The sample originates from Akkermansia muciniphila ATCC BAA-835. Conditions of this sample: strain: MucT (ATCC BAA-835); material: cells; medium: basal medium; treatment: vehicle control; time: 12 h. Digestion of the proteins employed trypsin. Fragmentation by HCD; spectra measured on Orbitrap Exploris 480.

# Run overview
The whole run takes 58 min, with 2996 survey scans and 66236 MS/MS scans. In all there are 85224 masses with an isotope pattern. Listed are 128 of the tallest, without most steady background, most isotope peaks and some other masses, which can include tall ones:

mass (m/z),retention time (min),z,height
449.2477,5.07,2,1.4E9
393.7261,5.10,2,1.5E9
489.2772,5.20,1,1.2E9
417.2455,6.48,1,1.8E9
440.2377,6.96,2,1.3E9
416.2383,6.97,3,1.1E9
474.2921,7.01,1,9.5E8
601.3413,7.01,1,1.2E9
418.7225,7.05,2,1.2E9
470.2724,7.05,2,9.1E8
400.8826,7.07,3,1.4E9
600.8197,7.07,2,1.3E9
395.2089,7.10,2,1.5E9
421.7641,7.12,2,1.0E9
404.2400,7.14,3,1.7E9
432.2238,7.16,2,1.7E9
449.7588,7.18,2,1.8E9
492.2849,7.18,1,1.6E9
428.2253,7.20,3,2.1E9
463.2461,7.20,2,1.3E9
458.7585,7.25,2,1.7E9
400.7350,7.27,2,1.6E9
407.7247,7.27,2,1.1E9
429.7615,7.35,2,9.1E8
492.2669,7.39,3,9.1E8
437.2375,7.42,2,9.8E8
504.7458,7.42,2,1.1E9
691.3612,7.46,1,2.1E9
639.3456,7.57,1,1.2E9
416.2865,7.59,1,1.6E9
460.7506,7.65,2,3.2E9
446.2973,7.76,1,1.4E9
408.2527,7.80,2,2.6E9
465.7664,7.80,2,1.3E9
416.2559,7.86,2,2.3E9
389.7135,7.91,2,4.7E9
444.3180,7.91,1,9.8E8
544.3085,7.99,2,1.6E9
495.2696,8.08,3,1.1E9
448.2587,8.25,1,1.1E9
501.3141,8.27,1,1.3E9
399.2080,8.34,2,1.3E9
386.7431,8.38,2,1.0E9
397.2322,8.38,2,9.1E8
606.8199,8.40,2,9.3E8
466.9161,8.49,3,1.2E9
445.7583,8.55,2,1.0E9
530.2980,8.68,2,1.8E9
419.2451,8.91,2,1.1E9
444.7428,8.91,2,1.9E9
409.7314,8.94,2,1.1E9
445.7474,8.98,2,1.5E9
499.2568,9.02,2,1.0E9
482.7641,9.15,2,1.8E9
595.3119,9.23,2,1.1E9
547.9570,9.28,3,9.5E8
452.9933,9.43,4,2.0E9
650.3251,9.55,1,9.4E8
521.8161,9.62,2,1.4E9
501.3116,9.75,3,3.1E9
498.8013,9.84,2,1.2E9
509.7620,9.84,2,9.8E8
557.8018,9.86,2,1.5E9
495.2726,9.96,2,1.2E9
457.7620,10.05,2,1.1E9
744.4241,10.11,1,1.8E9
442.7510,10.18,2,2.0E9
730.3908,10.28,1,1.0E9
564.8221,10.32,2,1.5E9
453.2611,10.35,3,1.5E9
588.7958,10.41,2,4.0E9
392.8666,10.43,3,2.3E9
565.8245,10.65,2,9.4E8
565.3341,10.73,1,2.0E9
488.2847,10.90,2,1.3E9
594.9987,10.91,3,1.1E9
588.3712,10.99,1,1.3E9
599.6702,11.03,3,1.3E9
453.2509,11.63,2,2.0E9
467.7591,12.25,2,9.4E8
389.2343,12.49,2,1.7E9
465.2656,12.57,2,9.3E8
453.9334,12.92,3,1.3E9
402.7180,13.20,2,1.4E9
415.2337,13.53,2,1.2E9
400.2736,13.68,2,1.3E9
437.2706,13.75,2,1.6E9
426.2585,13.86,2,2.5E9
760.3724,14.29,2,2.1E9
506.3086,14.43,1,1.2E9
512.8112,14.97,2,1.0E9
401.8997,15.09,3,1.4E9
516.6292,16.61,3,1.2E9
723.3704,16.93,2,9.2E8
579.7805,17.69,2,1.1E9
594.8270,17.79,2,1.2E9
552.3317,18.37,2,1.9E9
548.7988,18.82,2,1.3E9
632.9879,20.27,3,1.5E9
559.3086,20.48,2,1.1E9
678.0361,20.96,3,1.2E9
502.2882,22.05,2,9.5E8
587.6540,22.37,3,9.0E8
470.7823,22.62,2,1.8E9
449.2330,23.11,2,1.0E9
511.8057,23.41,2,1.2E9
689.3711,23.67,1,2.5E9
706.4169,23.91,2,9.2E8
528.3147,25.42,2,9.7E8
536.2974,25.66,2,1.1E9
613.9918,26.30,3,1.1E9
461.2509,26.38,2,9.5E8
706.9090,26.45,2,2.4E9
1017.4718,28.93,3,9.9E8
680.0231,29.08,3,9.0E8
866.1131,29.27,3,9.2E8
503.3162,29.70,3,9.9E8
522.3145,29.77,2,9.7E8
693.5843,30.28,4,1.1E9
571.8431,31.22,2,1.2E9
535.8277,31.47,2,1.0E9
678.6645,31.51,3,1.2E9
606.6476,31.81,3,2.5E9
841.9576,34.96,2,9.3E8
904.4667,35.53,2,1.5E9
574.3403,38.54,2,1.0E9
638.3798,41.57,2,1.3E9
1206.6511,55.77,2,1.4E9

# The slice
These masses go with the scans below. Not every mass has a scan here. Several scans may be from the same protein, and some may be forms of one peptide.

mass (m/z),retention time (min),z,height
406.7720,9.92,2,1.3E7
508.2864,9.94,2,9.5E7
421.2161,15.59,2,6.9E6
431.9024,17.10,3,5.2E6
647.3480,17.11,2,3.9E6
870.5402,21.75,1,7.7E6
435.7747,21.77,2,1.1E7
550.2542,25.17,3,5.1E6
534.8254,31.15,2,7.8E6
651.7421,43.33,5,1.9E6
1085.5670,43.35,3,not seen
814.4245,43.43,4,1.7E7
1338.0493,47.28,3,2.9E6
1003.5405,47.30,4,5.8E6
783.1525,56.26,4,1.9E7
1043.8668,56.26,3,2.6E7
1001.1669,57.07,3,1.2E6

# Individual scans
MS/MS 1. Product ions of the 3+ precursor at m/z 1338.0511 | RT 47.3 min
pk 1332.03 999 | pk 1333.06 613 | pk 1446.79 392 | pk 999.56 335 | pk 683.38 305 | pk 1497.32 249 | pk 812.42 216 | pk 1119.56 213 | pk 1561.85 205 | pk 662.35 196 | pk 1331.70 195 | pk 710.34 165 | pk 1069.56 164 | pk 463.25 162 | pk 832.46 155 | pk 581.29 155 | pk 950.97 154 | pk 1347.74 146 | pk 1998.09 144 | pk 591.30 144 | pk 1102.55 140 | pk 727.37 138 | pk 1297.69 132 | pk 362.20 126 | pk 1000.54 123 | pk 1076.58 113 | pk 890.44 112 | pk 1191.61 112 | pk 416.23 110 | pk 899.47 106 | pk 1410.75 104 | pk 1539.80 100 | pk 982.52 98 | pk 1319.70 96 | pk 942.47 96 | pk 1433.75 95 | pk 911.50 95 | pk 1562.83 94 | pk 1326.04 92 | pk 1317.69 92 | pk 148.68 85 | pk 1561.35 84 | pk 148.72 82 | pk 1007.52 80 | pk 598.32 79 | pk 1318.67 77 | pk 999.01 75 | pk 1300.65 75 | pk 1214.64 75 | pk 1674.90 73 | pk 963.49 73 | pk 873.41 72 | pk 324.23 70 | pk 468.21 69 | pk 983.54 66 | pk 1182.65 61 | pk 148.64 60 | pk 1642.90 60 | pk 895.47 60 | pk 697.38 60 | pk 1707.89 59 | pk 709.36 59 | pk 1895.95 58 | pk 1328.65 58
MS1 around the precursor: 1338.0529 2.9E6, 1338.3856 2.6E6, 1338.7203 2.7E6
Assigned peaks:
  1332.03 prec-NH3+++
  1446.79 y28++
  999.56 y19++
  1497.32 y29++
  1119.56 b9+
  1561.85 y30++ iso1
  662.35 y7+
  1331.70 prec-H2O+++
  710.34 b6-NH3+
  463.25 y5+
  832.46 y9+
  581.29 b5-NH3+
  950.97 b17++
  1347.74 y26++
  1998.09 y19+
  591.30 y6+
  1102.55 b9-NH3+
  727.37 b6+
  362.20 y4+
  1076.58 y11+
  890.44 b7+
  1191.61 y12+
  899.47 b16++
  1410.75 b25++
  1319.70 y13+
  942.47 b17-NH3++
  1433.75 y14+
  1317.69 b11+
  1561.35 y30++
  1007.52 b18++
  598.32 b5+
  999.01 b18-NH3++
  1300.65 b11-NH3+
  1674.90 y16+
  963.49 y10+
  873.41 b7-NH3+
  324.23 int. IPL
  468.21 b4-NH3+
  1642.90 y31++
  709.36 b6-H2O+
Proposed peptide: QLENLEYKTPTPIQAACIPLLLQNKDLMGLAQTGTGK isolated at M+1 (0.99)
Source protein: DEAD-box ATP-dependent RNA helicase RhpA (Amuc_0015, B2UL73)

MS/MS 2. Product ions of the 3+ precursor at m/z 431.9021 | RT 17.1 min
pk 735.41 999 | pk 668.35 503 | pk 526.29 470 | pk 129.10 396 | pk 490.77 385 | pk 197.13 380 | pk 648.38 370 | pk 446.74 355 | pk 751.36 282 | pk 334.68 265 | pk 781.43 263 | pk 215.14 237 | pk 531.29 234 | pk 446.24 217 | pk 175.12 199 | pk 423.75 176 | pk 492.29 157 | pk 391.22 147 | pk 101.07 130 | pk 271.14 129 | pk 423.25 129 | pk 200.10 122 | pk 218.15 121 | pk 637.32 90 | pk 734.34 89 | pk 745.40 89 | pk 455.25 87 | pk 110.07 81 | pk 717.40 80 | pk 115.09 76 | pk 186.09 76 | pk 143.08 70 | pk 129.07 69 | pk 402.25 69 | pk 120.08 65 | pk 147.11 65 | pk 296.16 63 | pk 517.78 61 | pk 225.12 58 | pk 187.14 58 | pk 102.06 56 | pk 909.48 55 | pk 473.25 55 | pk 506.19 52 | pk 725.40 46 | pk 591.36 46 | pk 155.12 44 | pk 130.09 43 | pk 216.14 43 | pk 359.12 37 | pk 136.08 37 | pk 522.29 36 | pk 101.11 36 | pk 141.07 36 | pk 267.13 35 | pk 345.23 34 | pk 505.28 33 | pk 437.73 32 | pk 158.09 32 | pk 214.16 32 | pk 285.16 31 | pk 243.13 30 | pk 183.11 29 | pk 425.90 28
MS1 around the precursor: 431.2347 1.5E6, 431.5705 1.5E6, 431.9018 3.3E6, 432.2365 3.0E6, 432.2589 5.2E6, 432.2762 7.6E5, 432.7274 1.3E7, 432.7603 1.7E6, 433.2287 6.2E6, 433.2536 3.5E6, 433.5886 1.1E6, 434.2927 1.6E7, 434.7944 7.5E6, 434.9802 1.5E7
Assigned peaks:
  668.35 y5+
  526.29 y9++
  490.77 y8++
  334.68 y5++
  781.43 y6+
  215.14 a2+
  531.29 y4+
  446.24 y7-H2O++
  175.12 y1+
  391.22 y6++
  101.07 immonium Q
  271.14 int. AAQ
  200.10 int. AQ
  745.40 b7-H2O+
  455.25 y7++
  110.07 immonium H
  115.09 int. AA-CO
  143.08 int. AA
  402.25 y3+
  296.16 b3-H2O+
  517.78 y9-NH3++
  225.12 b2-H2O+
  102.06 a1+
  909.48 y7+
  158.09 y1-NH3+
  243.13 b2+
  425.90 prec-H2O+++
Proposed peptide: ELAAQIHENIR (0.99)
Source protein: DEAD-box ATP-dependent RNA helicase RhpA (Amuc_0015, B2UL73)
Probably co-isolated: KSGVFGLR, charge 2, m/z 432.26; its peaks: y3+ 345.23, y4+ 492.29, y6+ 648.38, y7+ 735.41

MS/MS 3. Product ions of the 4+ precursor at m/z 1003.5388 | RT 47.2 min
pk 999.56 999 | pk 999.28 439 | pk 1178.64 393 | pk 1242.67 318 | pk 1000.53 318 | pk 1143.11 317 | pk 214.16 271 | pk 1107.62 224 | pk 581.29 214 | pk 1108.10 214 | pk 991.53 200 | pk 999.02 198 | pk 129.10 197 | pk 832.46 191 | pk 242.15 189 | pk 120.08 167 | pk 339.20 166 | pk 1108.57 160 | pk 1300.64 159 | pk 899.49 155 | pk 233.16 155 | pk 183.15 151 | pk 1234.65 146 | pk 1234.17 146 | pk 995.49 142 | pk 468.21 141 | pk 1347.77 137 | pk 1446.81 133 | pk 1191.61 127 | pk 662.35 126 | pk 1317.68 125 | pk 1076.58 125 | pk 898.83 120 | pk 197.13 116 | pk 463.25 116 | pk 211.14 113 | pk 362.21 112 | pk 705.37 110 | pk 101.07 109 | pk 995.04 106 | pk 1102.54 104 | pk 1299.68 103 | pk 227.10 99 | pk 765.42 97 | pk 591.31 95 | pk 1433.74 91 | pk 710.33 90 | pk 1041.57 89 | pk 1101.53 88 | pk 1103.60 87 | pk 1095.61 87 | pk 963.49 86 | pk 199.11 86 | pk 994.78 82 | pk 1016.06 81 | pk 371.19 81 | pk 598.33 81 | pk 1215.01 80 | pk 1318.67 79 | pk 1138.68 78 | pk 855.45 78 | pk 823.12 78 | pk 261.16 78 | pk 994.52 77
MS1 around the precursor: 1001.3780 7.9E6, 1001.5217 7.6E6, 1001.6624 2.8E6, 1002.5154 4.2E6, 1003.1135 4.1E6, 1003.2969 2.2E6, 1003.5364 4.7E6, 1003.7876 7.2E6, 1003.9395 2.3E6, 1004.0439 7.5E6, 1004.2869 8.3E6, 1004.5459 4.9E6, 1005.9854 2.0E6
Assigned peaks:
  999.56 y19++
  999.28 prec-NH3++++
  1178.64 y23++
  1242.67 y24++
  1143.11 y22++
  214.16 a2+
  1107.62 y21++
  581.29 b5-NH3+
  999.02 prec-H2O++++
  129.10 y1-H2O+
  832.46 y9+
  242.15 b2+
  339.20 int. PIQ
  1300.64 b11-NH3+
  899.49 b16++
  183.15 int. PI-CO
  1234.17 y24-NH3++
  468.21 b4-NH3+
  1446.81 y28++
  1191.61 y12+
  662.35 y7+
  1317.68 b11+
  1076.58 y11+
  898.83 y26+++
  463.25 y5+
  211.14 int. PI
  362.21 y4+
  101.07 a1+
  1102.54 b9-NH3+
  1299.68 b11-H2O+
  591.31 y6+
  1433.74 y14+
  710.33 b6-NH3+
  1103.60 b20-H2O++
  1095.61 y31+++
  963.49 y10+
  199.11 int. TP
  371.19 b3+
  598.33 b5+
  855.45 b15-NH3++
Proposed peptide: QLENLEYKTPTPIQAACIPLLLQNKDLMGLAQTGTGK (0.99)
Source protein: DEAD-box ATP-dependent RNA helicase RhpA (Amuc_0015, B2UL73)

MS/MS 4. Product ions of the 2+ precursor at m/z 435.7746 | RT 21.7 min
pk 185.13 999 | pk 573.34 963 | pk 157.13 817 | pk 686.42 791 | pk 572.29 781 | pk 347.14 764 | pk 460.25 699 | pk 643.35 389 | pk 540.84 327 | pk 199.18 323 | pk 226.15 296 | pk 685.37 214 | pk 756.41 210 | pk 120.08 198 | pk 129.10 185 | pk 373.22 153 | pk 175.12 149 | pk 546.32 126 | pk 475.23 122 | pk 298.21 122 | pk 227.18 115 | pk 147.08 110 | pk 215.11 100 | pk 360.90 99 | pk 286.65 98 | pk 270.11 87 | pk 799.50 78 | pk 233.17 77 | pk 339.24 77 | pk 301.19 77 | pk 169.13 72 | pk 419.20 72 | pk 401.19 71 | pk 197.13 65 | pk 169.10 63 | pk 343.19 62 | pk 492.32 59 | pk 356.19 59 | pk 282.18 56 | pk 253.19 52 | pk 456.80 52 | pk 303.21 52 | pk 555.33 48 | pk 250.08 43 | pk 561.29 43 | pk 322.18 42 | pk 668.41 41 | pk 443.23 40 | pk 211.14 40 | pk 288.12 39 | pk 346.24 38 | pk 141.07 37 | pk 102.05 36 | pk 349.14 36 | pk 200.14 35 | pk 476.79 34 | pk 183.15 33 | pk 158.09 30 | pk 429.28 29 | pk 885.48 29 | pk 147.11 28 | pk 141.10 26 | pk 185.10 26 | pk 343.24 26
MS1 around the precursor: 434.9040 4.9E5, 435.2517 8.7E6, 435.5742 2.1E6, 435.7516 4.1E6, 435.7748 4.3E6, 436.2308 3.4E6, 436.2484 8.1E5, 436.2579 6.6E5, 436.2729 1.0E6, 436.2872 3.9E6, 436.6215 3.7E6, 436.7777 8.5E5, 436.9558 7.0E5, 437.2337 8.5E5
Assigned peaks:
  185.13 b2+
  573.34 y5+
  157.13 a2+
  686.42 y6+
  460.25 y4+
  373.22 y3+
  175.12 y1+
  298.21 b3+
  799.50 y7+
  356.19 y3-NH3+
  555.33 y5-H2O+
  668.41 y6-H2O+
  443.23 y4-NH3+
  158.09 y1-NH3+
Proposed peptide: ALILSPTR (0.99)
Source protein: DEAD-box ATP-dependent RNA helicase RhpA (Amuc_0015, B2UL73)

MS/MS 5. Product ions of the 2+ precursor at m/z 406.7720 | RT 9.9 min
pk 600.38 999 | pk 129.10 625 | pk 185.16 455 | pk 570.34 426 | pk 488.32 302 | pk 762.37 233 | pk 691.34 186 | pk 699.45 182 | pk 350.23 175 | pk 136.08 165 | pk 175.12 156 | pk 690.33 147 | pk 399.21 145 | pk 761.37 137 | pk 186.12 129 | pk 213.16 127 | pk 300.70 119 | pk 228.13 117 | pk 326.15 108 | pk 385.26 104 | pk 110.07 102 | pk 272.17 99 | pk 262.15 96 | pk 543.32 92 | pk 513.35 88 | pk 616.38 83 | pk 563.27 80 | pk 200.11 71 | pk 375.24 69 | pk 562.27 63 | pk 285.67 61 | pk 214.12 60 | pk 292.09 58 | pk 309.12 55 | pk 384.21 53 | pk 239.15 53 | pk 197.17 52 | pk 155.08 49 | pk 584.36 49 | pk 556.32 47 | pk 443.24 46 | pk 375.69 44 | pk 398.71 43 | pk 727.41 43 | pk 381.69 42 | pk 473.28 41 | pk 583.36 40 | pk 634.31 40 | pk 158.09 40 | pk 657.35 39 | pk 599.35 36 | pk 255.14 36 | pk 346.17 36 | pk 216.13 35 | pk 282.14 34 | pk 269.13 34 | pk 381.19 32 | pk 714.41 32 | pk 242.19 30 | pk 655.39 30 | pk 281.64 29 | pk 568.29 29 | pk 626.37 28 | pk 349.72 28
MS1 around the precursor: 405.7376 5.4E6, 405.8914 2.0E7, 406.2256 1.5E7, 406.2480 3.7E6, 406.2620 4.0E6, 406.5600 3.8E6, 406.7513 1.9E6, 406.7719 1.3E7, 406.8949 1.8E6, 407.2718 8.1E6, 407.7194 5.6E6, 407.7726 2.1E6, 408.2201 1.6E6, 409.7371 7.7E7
Assigned peaks:
  600.38 y5+
  185.16 a2+
  699.45 y6+
  350.23 y6++
  175.12 y1+
  213.16 b2+
  300.70 y5++
  385.26 y3+
  272.17 y2+
  513.35 y4+
  583.36 y5-NH3+
  158.09 y1-NH3+
  255.14 y2-NH3+
Proposed peptide: IVSKIPR (0.99)
Source protein: DEAD-box ATP-dependent RNA helicase RhpA (Amuc_0015, B2UL73)
Probably co-isolated: KLNVAGAYHSR, charge 3, m/z 405.89; its peaks: b2+ 242.19, y2+ 262.15, y3+ 399.21, y4+ 562.27, y6+ 690.33, y7+ 761.37

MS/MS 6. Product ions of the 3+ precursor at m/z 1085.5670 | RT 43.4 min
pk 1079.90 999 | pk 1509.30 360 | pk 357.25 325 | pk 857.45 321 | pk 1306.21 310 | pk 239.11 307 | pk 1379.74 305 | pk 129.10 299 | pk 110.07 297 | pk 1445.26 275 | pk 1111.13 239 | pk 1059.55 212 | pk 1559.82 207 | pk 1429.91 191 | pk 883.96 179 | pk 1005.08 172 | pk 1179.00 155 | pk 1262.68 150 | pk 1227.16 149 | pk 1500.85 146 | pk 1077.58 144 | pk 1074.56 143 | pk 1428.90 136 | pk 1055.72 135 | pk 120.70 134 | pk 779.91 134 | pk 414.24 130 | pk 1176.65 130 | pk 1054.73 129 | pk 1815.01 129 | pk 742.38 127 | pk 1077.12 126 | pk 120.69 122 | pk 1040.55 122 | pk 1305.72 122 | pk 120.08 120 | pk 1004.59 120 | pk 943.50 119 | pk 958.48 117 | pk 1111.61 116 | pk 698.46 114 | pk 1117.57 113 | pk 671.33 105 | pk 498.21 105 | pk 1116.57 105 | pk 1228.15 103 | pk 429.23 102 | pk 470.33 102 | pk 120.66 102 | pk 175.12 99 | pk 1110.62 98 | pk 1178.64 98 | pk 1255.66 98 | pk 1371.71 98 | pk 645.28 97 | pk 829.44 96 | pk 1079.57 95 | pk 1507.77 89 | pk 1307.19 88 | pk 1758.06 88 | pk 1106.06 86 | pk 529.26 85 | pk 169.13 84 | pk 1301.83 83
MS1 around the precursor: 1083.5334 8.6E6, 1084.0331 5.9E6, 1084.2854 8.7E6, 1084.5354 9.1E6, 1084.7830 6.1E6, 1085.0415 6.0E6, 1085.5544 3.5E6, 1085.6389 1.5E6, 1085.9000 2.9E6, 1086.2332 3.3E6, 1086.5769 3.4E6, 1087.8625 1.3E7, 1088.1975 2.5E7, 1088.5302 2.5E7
Assigned peaks:
  1079.90 prec-NH3+++
  239.11 b2+
  110.07 immonium H
  1111.13 y19++ iso1
  120.08 immonium F
  1004.59 y17++
  498.21 b4+
  175.12 y1+
  1110.62 y19++
  645.28 b5+
Proposed peptide: HTQMFSATMPDNIRQLAQTLLQKPETVR (0.60)
Source protein: DEAD-box ATP-dependent RNA helicase RhpA (Amuc_0015, B2UL73), if the peptide is right
Probably co-isolated: DAKVDAAAGAFVPFKLVLPLK, charge 2, m/z 1085.64; its peaks: y3+ 357.25, b4+ 414.24, y4+ 470.33, b5+ 529.26, b7+ 671.33, b8+ 742.38, b12+ 1116.57, y13+ 1428.90

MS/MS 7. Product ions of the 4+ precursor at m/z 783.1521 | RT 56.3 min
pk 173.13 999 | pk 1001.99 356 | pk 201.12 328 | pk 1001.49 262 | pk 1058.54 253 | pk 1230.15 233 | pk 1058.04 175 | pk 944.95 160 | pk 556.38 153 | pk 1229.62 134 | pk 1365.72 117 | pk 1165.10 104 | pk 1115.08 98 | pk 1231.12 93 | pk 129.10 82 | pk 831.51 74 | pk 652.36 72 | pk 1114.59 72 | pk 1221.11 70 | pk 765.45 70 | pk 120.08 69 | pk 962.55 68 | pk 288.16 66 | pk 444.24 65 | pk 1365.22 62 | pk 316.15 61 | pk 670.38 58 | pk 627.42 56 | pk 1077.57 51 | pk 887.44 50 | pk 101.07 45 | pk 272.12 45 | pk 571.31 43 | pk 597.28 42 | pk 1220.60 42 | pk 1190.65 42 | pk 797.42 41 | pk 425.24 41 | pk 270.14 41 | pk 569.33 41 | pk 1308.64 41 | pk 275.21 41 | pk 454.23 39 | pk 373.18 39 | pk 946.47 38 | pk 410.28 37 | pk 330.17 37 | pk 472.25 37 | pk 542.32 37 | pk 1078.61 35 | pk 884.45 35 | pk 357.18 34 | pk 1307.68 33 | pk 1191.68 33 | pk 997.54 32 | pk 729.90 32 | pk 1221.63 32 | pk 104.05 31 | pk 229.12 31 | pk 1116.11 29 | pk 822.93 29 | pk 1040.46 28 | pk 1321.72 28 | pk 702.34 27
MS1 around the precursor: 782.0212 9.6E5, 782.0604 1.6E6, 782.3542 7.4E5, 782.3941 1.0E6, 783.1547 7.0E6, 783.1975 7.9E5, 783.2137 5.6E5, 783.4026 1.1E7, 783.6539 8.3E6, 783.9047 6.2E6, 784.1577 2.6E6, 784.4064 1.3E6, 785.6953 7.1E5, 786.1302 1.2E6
Assigned peaks:
  173.13 a2+
  1001.99 y18++ iso1
  201.12 b2+
  1001.49 y18++
  1058.54 y19++ iso1
  1058.04 y19++
  944.95 y17++
  556.38 y5+
  1229.62 y22++
  1165.10 y21++
  129.10 y1-H2O+
  831.51 y8+
  1114.59 y20++
  1221.11 y22-NH3++
  120.08 immonium F
  962.55 y9+
  288.16 b3+
  316.15 int. SLD
  627.42 y6+
  1077.57 y10+
  887.44 y16++
  272.12 int. DGV
  1220.60 y22-H2O++
  1190.65 y11+
  270.14 b3-H2O+
  275.21 y2+
  373.18 int. SLDG
  410.28 int. PALK
  330.17 int. VET
  884.45 b9-H2O+
  1307.68 y24++
  997.54 b10-H2O+
  729.90 y13++
  104.05 immonium M
  229.12 int. LD
  822.93 y15++
  1321.72 y12+
Proposed peptide: TVSLDGVETLILDEADHMLDMGFAPALKK (0.99)
Source protein: DEAD-box ATP-dependent RNA helicase RhpA (Amuc_0015, B2UL73)

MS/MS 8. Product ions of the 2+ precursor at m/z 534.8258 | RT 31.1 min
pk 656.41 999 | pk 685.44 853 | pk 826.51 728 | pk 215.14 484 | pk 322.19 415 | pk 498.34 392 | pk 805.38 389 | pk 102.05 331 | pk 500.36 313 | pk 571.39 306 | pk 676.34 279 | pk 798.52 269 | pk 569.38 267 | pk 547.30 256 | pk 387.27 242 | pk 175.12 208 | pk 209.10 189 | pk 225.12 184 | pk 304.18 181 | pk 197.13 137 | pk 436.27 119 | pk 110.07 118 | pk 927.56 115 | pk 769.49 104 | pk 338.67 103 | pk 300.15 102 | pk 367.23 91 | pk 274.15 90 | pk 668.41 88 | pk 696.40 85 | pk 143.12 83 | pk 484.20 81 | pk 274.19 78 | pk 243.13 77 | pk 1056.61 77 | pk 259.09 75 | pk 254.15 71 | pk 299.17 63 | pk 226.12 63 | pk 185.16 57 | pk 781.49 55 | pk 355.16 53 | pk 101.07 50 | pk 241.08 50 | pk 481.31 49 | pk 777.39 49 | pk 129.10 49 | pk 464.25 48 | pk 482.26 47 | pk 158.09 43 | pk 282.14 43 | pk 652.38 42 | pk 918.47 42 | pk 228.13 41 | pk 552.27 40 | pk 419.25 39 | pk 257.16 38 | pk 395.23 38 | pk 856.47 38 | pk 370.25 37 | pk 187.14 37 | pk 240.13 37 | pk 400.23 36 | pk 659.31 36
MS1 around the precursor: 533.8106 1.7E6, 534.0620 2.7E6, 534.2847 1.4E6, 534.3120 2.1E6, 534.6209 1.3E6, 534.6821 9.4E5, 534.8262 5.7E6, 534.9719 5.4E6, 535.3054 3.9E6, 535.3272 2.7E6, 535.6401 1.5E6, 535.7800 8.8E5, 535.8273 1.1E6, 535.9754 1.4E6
Assigned peaks:
  656.41 y6+
  826.51 y8+
  215.14 a2+
  498.34 y4+
  102.05 a1+
  569.38 y5+
  175.12 y1+
  225.12 b2-H2O+
  769.49 y7+
  300.15 b3+
  243.13 b2+
  481.31 y4-NH3+
  482.26 b5-H2O+
  158.09 y1-NH3+
  282.14 b3-H2O+
  395.23 b4-H2O+
Proposed peptide: ELGLSAPILR (0.99)
Source protein: DEAD-box ATP-dependent RNA helicase RhpA (Amuc_0015, B2UL73)
Probably co-isolated: HALPQEEINALLVR, charge 3, m/z 534.97; its peaks: b2+ 209.10, y2+ 274.19, b3+ 322.19, y3+ 387.27, y4+ 500.36, b5+ 547.30, y5+ 571.39, b6+ 676.34, y6+ 685.44, y7+ 798.52, b7+ 805.38, b8+ 918.47, y8+ 927.56, y9+ 1056.61

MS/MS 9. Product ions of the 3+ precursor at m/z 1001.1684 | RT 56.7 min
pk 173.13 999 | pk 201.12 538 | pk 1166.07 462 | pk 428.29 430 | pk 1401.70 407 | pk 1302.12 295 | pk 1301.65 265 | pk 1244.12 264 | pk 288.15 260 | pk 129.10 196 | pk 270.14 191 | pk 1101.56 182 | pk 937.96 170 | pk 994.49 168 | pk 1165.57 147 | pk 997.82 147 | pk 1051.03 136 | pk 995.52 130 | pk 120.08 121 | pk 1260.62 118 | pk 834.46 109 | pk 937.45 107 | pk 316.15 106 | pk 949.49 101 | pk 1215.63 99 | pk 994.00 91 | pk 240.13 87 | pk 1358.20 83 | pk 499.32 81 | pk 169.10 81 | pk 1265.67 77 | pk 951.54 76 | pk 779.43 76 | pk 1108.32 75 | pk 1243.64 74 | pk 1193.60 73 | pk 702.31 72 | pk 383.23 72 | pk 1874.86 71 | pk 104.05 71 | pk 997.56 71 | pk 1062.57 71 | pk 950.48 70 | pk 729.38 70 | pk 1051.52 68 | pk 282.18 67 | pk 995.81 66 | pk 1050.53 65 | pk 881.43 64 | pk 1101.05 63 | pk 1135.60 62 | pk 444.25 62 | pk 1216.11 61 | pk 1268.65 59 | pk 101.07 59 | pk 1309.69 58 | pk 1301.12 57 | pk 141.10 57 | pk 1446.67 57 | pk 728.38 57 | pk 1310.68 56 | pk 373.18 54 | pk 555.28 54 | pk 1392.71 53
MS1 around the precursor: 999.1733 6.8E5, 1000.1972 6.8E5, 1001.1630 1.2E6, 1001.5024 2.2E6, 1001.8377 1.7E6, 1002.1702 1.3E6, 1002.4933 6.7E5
Against scan 7, this peptide measures about 128.10 Da lighter. Recurring here: scan 7's b2+ and b3+. Moved by the same mass: that scan's y5+ to 428.29 (y4+ here), y6+ to 499.32 (y5+ here), y9+ to 834.46 (y8+ here), y10+ to 949.49 (y9+ here), y11+ to 1062.57 (y10+ here).
Assigned peaks:
  173.13 a2+
  201.12 b2+
  428.29 y4+
  288.15 b3+
  129.10 y1-H2O+
  270.14 b3-H2O+
  1165.57 y21++
  1051.03 y19++ iso1
  120.08 immonium F
  834.46 y8+
  937.45 y17++
  316.15 int. SLD
  949.49 y9+
  240.13 int. APA
  499.32 y5+
  169.10 int. AP
  1193.60 y11+
  383.23 b4-H2O+
  104.05 immonium M
  1062.57 y10+
  282.18 int. PAL
  1050.53 y19++
  1101.05 y20++
  1301.12 y24++
  141.10 int. AP-CO
  555.28 b6-H2O+
Proposed peptide: TVSLDGVETLILDEADHMLDMGFAPALK (0.99)
Source protein: DEAD-box ATP-dependent RNA helicase RhpA (Amuc_0015, B2UL73)

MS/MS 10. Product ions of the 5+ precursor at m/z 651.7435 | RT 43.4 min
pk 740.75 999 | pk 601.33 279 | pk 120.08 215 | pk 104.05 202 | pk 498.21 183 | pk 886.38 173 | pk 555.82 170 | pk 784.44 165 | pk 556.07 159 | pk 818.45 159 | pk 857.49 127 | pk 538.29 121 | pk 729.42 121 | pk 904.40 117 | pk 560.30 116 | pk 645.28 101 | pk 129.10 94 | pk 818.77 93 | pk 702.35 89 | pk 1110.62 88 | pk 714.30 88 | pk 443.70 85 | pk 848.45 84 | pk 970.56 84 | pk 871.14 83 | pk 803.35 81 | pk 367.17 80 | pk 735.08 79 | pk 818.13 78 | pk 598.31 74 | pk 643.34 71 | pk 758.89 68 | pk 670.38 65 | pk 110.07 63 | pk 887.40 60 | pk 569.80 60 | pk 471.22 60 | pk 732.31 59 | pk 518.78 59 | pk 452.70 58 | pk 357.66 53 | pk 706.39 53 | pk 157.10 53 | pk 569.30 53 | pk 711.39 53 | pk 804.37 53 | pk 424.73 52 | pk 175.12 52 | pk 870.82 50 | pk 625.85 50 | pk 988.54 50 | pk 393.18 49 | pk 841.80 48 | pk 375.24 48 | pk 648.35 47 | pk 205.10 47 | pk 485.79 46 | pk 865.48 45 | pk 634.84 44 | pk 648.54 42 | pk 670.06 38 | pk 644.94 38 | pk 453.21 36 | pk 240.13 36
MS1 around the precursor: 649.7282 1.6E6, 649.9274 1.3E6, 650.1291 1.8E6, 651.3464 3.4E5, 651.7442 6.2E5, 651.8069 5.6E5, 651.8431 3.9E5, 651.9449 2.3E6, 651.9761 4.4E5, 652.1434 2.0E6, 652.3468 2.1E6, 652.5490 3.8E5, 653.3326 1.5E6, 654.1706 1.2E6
Assigned peaks:
  740.75 y19+++
  601.33 y5+
  120.08 immonium F
  104.05 immonium M
  498.21 b4+
  886.38 b8-H2O+
  784.44 y20+++
  857.49 y7+
  729.42 y6+
  904.40 b8+
  645.28 b5+
  1110.62 y19++
  714.30 b6-H2O+
  443.70 b8-H2O++
  970.56 y8+
  803.35 b7+
  367.17 b3+
  818.13 y21+++
  110.07 immonium H
  732.31 b6+
  452.70 b8++
  357.66 b6-H2O++
  175.12 y1+
  870.82 y23+++
  393.18 b7-H2O++
  841.80 y22+++
  375.24 y3+
  485.79 y8++
  670.06 y17+++
Proposed peptide: HTQMFSATMPDNIRQLAQTLLQKPETVR (0.99)
Source protein: DEAD-box ATP-dependent RNA helicase RhpA (Amuc_0015, B2UL73)

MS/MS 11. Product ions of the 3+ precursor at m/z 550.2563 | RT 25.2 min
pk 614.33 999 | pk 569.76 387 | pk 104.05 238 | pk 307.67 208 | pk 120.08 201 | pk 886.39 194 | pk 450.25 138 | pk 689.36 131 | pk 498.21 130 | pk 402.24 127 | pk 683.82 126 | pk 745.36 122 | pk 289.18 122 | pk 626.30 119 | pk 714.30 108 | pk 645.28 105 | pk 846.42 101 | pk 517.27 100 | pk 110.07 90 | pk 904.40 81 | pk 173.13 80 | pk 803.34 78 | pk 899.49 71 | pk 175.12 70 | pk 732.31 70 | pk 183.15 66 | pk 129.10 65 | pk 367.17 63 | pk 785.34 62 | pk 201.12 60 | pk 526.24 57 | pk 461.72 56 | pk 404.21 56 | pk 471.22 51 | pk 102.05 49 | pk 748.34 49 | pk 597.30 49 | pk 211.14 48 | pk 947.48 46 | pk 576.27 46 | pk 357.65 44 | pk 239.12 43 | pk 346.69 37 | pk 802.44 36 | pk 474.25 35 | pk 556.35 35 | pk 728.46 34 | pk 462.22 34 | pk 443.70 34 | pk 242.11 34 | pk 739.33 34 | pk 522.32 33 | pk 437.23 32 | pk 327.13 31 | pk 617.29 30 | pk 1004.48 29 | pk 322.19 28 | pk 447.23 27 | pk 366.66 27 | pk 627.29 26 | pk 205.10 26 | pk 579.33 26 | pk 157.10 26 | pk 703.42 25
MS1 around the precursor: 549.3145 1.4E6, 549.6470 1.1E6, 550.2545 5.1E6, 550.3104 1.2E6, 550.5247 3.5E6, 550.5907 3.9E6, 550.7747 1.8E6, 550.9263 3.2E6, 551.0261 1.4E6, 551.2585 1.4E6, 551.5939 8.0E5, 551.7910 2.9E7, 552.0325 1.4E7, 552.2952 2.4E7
Compared with scan 10, the neutral mass is about 1605.93 Da lighter. The peaks in common include scan 10's b3+, b4+, b5+, b6+, b8+ and y1+.
Assigned peaks:
  614.33 y5+
  104.05 immonium M
  307.67 y5++
  120.08 immonium F
  886.39 b8-H2O+
  498.21 b4+
  402.24 y3+
  745.36 y6+
  714.30 b6-H2O+
  645.28 b5+
  846.42 y7+
  517.27 y4+
  110.07 immonium H
  904.40 b8+
  175.12 y1+
  732.31 b6+
  367.17 b3+
  785.34 b7-H2O+
  597.30 y5-NH3+
  357.65 b6-H2O++
  239.12 b2+
  443.70 b8-H2O++
  327.13 int. PDN
  617.29 a5+
  1004.48 y9+
  366.66 b6++
Proposed peptide: HTQMFSATMPDNIR (0.99)
Source protein: DEAD-box ATP-dependent RNA helicase RhpA (Amuc_0015, B2UL73)

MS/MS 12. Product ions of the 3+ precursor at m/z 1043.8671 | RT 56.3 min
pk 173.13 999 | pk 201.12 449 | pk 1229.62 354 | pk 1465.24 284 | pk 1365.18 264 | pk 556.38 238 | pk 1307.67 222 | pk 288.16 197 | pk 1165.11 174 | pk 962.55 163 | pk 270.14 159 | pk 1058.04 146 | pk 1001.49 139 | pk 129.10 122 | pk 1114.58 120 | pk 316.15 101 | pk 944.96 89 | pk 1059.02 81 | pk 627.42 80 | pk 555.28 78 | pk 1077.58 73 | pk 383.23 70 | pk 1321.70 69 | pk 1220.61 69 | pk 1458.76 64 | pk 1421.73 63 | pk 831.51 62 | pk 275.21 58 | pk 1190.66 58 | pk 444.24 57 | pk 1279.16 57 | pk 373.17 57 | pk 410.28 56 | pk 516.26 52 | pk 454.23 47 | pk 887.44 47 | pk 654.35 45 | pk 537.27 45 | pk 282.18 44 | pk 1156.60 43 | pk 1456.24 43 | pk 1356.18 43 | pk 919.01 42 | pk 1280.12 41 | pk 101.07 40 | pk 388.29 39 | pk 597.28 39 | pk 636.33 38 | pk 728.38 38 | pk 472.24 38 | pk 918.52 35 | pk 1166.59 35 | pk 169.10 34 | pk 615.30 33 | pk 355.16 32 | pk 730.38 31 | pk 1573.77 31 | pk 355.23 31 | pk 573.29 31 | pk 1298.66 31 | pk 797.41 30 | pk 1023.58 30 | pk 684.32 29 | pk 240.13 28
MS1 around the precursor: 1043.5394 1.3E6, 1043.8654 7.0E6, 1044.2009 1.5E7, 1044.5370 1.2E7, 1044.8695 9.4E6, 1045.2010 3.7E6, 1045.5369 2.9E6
The same neutral mass as scan 7, in a different charge state and at about the same time. Recurring here: scan 7's y16++, y17++, y18++, y19++, y20++, y21++, y22++ and y24++.
Assigned peaks:
  173.13 a2+
  201.12 b2+
  1229.62 y22++
  1465.24 y27++
  1365.18 y25++
  556.38 y5+
  1307.67 y24++
  288.16 b3+
  1165.11 y21++
  962.55 y9+
  270.14 b3-H2O+
  1058.04 y19++
  1001.49 y18++
  129.10 y1-H2O+
  1114.58 y20++
  316.15 int. SLD
  944.96 y17++
  627.42 y6+
  555.28 b6-H2O+
  1077.58 y10+
  383.23 b4-H2O+
  1321.70 y12+
  1220.61 y22-H2O++
  1458.76 y13+
  1421.73 y26++
  831.51 y8+
  275.21 y2+
  1190.66 y11+
  1279.16 y23++
  373.17 int. SLDG
  410.28 int. PALK
  516.26 b5+
  887.44 y16++
  654.35 b7-H2O+
  282.18 int. PAL
  1156.60 y21-NH3++
  1456.24 y27-H2O++
  1356.18 y25-H2O++
  388.29 y3+
  169.10 int. AP
  1573.77 y14+
  573.29 b6+
  1298.66 y24-H2O++
  240.13 int. APA
Proposed peptide: TVSLDGVETLILDEADHMLDMGFAPALKK (0.99)
Source protein: DEAD-box ATP-dependent RNA helicase RhpA (Amuc_0015, B2UL73)

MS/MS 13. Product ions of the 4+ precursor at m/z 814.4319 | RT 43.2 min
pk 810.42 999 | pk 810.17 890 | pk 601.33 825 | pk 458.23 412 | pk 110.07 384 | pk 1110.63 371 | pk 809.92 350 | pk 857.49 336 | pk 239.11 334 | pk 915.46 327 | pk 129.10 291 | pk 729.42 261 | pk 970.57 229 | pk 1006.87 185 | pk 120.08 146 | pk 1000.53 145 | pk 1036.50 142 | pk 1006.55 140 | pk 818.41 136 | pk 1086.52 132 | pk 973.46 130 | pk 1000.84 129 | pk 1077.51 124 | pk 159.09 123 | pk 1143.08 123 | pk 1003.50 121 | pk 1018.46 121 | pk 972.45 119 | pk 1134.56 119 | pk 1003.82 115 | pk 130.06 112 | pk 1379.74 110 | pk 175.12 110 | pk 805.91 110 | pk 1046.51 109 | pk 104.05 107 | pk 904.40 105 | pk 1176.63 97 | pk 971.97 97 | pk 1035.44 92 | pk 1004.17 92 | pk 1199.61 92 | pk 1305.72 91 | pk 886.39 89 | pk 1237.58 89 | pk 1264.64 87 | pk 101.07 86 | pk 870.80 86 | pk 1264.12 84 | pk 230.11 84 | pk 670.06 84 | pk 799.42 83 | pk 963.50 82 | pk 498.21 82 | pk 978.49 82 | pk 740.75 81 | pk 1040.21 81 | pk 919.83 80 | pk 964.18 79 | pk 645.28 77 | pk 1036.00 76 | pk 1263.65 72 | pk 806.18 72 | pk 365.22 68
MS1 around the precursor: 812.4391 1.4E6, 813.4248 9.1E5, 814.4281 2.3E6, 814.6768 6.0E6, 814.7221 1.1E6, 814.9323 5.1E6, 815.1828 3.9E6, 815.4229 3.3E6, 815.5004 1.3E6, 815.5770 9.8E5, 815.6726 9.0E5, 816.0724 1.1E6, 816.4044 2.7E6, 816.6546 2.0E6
Same neutral mass as scan 10, in a different charge state and at about the same time. The peaks in common include that scan's y5+, y6+, y7+, y8+, y17+++, y19++, y19+++ and y23+++.
Assigned peaks:
  810.42 prec-NH3++++ iso1
  810.17 prec-NH3++++
  601.33 y5+
  110.07 immonium H
  1110.63 y19++
  809.92 prec-H2O++++
  857.49 y7+
  239.11 b2+
  729.42 y6+
  970.57 y8+
  120.08 immonium F
  1036.50 b18++ iso1
  1086.52 b19++
  1077.51 b19-H2O++
  1143.08 b20++
  1134.56 b20-NH3++
  175.12 y1+
  104.05 immonium M
  904.40 b8+
  971.97 b17++
  1035.44 b9+
  1199.61 b21++
  1305.72 y23++
  886.39 b8-H2O+
  101.07 immonium Q
  870.80 y23+++
  230.11 int. TQ
  670.06 y17+++
  963.50 y25+++
  498.21 b4+
  740.75 y19+++
  919.83 y24+++
  645.28 b5+
  1036.00 b18++
  1263.65 b22++
  365.22 y6++
Proposed peptide: HTQMFSATMPDNIRQLAQTLLQKPETVR (0.90)
Source protein: DEAD-box ATP-dependent RNA helicase RhpA (Amuc_0015, B2UL73)

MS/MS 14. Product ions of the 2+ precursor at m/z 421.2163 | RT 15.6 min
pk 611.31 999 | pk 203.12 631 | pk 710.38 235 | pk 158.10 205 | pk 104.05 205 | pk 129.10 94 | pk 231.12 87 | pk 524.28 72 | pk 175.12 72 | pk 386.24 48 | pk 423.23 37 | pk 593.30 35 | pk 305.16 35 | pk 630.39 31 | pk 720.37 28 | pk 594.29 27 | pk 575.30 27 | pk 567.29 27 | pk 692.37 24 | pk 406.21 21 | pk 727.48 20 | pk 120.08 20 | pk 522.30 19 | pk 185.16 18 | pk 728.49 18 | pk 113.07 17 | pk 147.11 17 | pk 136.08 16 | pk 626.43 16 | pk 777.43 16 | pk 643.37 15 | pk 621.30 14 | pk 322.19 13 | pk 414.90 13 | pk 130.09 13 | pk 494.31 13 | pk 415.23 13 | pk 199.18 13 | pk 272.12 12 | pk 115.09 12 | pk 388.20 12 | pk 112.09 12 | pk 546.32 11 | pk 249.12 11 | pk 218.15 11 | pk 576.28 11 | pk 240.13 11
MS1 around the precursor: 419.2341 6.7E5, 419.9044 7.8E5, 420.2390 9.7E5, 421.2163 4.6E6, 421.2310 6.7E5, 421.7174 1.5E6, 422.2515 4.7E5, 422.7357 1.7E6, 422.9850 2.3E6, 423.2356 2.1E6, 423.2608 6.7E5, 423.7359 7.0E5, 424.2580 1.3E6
Assigned peaks:
  611.31 y5+
  203.12 a2+
  710.38 y6+
  104.05 immonium M
  231.12 b2+
  524.28 y4+
  175.12 y1+
  423.23 y3+
  593.30 y5-H2O+
  305.16 y2-NH3+
  594.29 y5-NH3+
  692.37 y6-H2O+
  406.21 y3-NH3+
  120.08 immonium F
  322.19 y2+
  112.09 immonium R-NH3
  249.12 int. TF
Proposed peptide: MVSTTFR (0.99)
Source protein: DEAD-box ATP-dependent RNA helicase RhpA (Amuc_0015, B2UL73)

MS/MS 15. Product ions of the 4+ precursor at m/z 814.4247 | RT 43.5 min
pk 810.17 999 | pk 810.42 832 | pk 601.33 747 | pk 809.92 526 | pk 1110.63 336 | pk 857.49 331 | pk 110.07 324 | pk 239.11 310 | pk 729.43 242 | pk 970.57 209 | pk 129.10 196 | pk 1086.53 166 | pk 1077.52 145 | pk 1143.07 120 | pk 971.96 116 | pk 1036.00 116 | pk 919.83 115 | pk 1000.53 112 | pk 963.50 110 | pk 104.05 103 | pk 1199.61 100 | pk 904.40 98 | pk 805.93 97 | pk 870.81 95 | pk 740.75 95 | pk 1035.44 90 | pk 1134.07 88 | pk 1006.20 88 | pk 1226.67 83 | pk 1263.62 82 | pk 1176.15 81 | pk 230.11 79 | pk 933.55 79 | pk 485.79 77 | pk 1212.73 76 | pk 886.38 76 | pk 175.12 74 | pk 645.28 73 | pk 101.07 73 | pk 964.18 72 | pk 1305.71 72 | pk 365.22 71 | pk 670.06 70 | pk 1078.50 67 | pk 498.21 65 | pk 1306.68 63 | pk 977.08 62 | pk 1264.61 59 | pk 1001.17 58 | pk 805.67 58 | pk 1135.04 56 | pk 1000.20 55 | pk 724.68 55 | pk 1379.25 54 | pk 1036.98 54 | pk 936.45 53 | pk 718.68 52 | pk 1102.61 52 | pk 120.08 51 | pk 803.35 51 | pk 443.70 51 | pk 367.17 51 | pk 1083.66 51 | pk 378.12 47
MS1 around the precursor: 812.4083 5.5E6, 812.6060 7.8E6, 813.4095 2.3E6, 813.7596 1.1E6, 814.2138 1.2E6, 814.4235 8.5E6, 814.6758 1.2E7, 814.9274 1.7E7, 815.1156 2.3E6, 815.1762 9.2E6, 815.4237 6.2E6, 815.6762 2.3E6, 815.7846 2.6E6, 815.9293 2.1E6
Same neutral mass as scan 10, in a different charge state and at about the same time. Recurring here: scan 10's y6+, y7+, y8+, y8++, y17+++, y19++, y19+++ and y23+++.
Assigned peaks:
  810.17 prec-NH3++++
  810.42 prec-NH3++++ iso1
  601.33 y5+
  809.92 prec-H2O++++
  1110.63 y19++
  857.49 y7+
  110.07 immonium H
  239.11 b2+
  729.43 y6+
  970.57 y8+
  1086.53 b19++
  1077.52 b19-H2O++
  1143.07 b20++
  971.96 b17++
  1036.00 b18++
  919.83 y24+++
  963.50 y25+++
  104.05 immonium M
  1199.61 b21++
  904.40 b8+
  870.81 y23+++
  740.75 y19+++
  1035.44 b9+
  1134.07 b20-H2O++
  1006.20 y26+++
  1226.67 y21++
  1263.62 b22++
  1176.15 y20++
  230.11 int. TQ
  485.79 y8++
  886.38 b8-H2O+
  175.12 y1+
  645.28 b5+
  101.07 immonium Q
  1305.71 y23++
  365.22 y6++
  670.06 y17+++
  498.21 b4+
  724.68 b19+++
  1379.25 y24++
  936.45 b16++
  120.08 immonium F
  803.35 b7+
  443.70 b8-H2O++
  367.17 b3+
  1083.66 y9+
Proposed peptide: HTQMFSATMPDNIRQLAQTLLQKPETVR (0.99)
Source protein: DEAD-box ATP-dependent RNA helicase RhpA (Amuc_0015, B2UL73)

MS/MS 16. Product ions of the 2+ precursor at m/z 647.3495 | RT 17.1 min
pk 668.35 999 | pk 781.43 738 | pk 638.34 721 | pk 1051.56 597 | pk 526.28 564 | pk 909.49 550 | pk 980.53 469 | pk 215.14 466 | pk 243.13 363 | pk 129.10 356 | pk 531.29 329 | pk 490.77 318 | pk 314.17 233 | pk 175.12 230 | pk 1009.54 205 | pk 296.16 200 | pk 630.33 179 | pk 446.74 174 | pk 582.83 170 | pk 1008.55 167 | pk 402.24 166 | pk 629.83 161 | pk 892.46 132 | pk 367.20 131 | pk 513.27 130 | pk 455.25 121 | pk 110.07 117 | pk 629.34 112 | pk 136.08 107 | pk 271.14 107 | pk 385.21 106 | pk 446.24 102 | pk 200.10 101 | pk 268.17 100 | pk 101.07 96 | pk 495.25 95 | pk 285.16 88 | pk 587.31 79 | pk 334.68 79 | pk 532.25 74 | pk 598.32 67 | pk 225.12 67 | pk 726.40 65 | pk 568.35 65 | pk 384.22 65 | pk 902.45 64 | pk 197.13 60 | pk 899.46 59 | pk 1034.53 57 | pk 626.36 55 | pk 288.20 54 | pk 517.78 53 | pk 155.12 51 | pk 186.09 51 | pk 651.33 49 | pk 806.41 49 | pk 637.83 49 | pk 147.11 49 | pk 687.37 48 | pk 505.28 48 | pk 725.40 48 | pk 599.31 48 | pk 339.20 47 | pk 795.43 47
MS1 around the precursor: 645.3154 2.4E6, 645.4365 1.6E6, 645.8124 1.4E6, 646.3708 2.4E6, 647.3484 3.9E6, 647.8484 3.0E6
The same neutral mass as scan 2, in a different charge state and at about the same time. The peaks in common include scan 2's y4+, y5+, y5++, y6+, y7+, y7++, y8++ and y9++.
Assigned peaks:
  668.35 y5+
  781.43 y6+
  638.34 prec-H2O++
  1051.56 y9+
  526.28 y9++
  909.49 y7+
  980.53 y8+
  215.14 a2+
  243.13 b2+
  531.29 y4+
  490.77 y8++
  314.17 b3+
  175.12 y1+
  296.16 b3-H2O+
  446.74 b8++
  582.83 y10++
  402.24 y3+
  892.46 b8+
  367.20 b4-H2O+
  513.27 b5+
  455.25 y7++
  110.07 immonium H
  271.14 int. AAQ
  385.21 b4+
  446.24 y7-H2O++
  200.10 int. AQ
  101.07 immonium Q
  495.25 b5-H2O+
  334.68 y5++
  225.12 b2-H2O+
  384.22 int. LAAQ
  1034.53 y9-NH3+
  626.36 b6+
  288.20 y2+
  517.78 y9-NH3++
  651.33 y5-NH3+
Proposed peptide: ELAAQIHENIR (0.99)
Source protein: DEAD-box ATP-dependent RNA helicase RhpA (Amuc_0015, B2UL73)

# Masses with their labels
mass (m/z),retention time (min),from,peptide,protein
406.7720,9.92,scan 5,IVSKIPR,DEAD-box ATP-dependent RNA helicase RhpA (B2UL73)
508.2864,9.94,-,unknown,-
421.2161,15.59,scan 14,MVSTTFR,DEAD-box ATP-dependent RNA helicase RhpA (B2UL73)
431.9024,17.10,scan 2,ELAAQIHENIR,DEAD-box ATP-dependent RNA helicase RhpA (B2UL73)
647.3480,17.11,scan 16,ELAAQIHENIR,DEAD-box ATP-dependent RNA helicase RhpA (B2UL73)
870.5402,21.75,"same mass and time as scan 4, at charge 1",ALILSPTR,DEAD-box ATP-dependent RNA helicase RhpA (B2UL73)
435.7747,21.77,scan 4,ALILSPTR,DEAD-box ATP-dependent RNA helicase RhpA (B2UL73)
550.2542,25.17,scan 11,HTQMFSATMPDNIR,DEAD-box ATP-dependent RNA helicase RhpA (B2UL73)
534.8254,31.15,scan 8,ELGLSAPILR,DEAD-box ATP-dependent RNA helicase RhpA (B2UL73)
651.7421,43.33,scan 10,HTQMFSATMPDNIRQLAQTLLQKPETVR,DEAD-box ATP-dependent RNA helicase RhpA (B2UL73)
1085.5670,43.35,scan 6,HTQMFSATMPDNIRQLAQTLLQKPETVR (uncertain),"DEAD-box ATP-dependent RNA helicase RhpA (B2UL73), if the peptide is right"
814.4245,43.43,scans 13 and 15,HTQMFSATMPDNIRQLAQTLLQKPETVR,DEAD-box ATP-dependent RNA helicase RhpA (B2UL73)
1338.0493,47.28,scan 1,QLENLEYKTPTPIQAACIPLLLQNKDLMGLAQTGTGK isolated at M+1,DEAD-box ATP-dependent RNA helicase RhpA (B2UL73)
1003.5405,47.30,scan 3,QLENLEYKTPTPIQAACIPLLLQNKDLMGLAQTGTGK,DEAD-box ATP-dependent RNA helicase RhpA (B2UL73)
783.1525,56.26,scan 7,TVSLDGVETLILDEADHMLDMGFAPALKK,DEAD-box ATP-dependent RNA helicase RhpA (B2UL73)
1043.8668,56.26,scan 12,TVSLDGVETLILDEADHMLDMGFAPALKK,DEAD-box ATP-dependent RNA helicase RhpA (B2UL73)
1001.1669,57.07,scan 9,TVSLDGVETLILDEADHMLDMGFAPALK,DEAD-box ATP-dependent RNA helicase RhpA (B2UL73)

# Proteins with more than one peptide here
- Scans 1, 2, 3, 4, 5, 7, 8, 9, 10, 11, 12, 13, 14, 15 and 16: 10 peptides of DEAD-box ATP-dependent RNA helicase RhpA (Amuc_0015, B2UL73). These scans cover residues 1-54, 80-98, 146-181 and 184-211 of its 423 residues. Scan 6 may belong here too.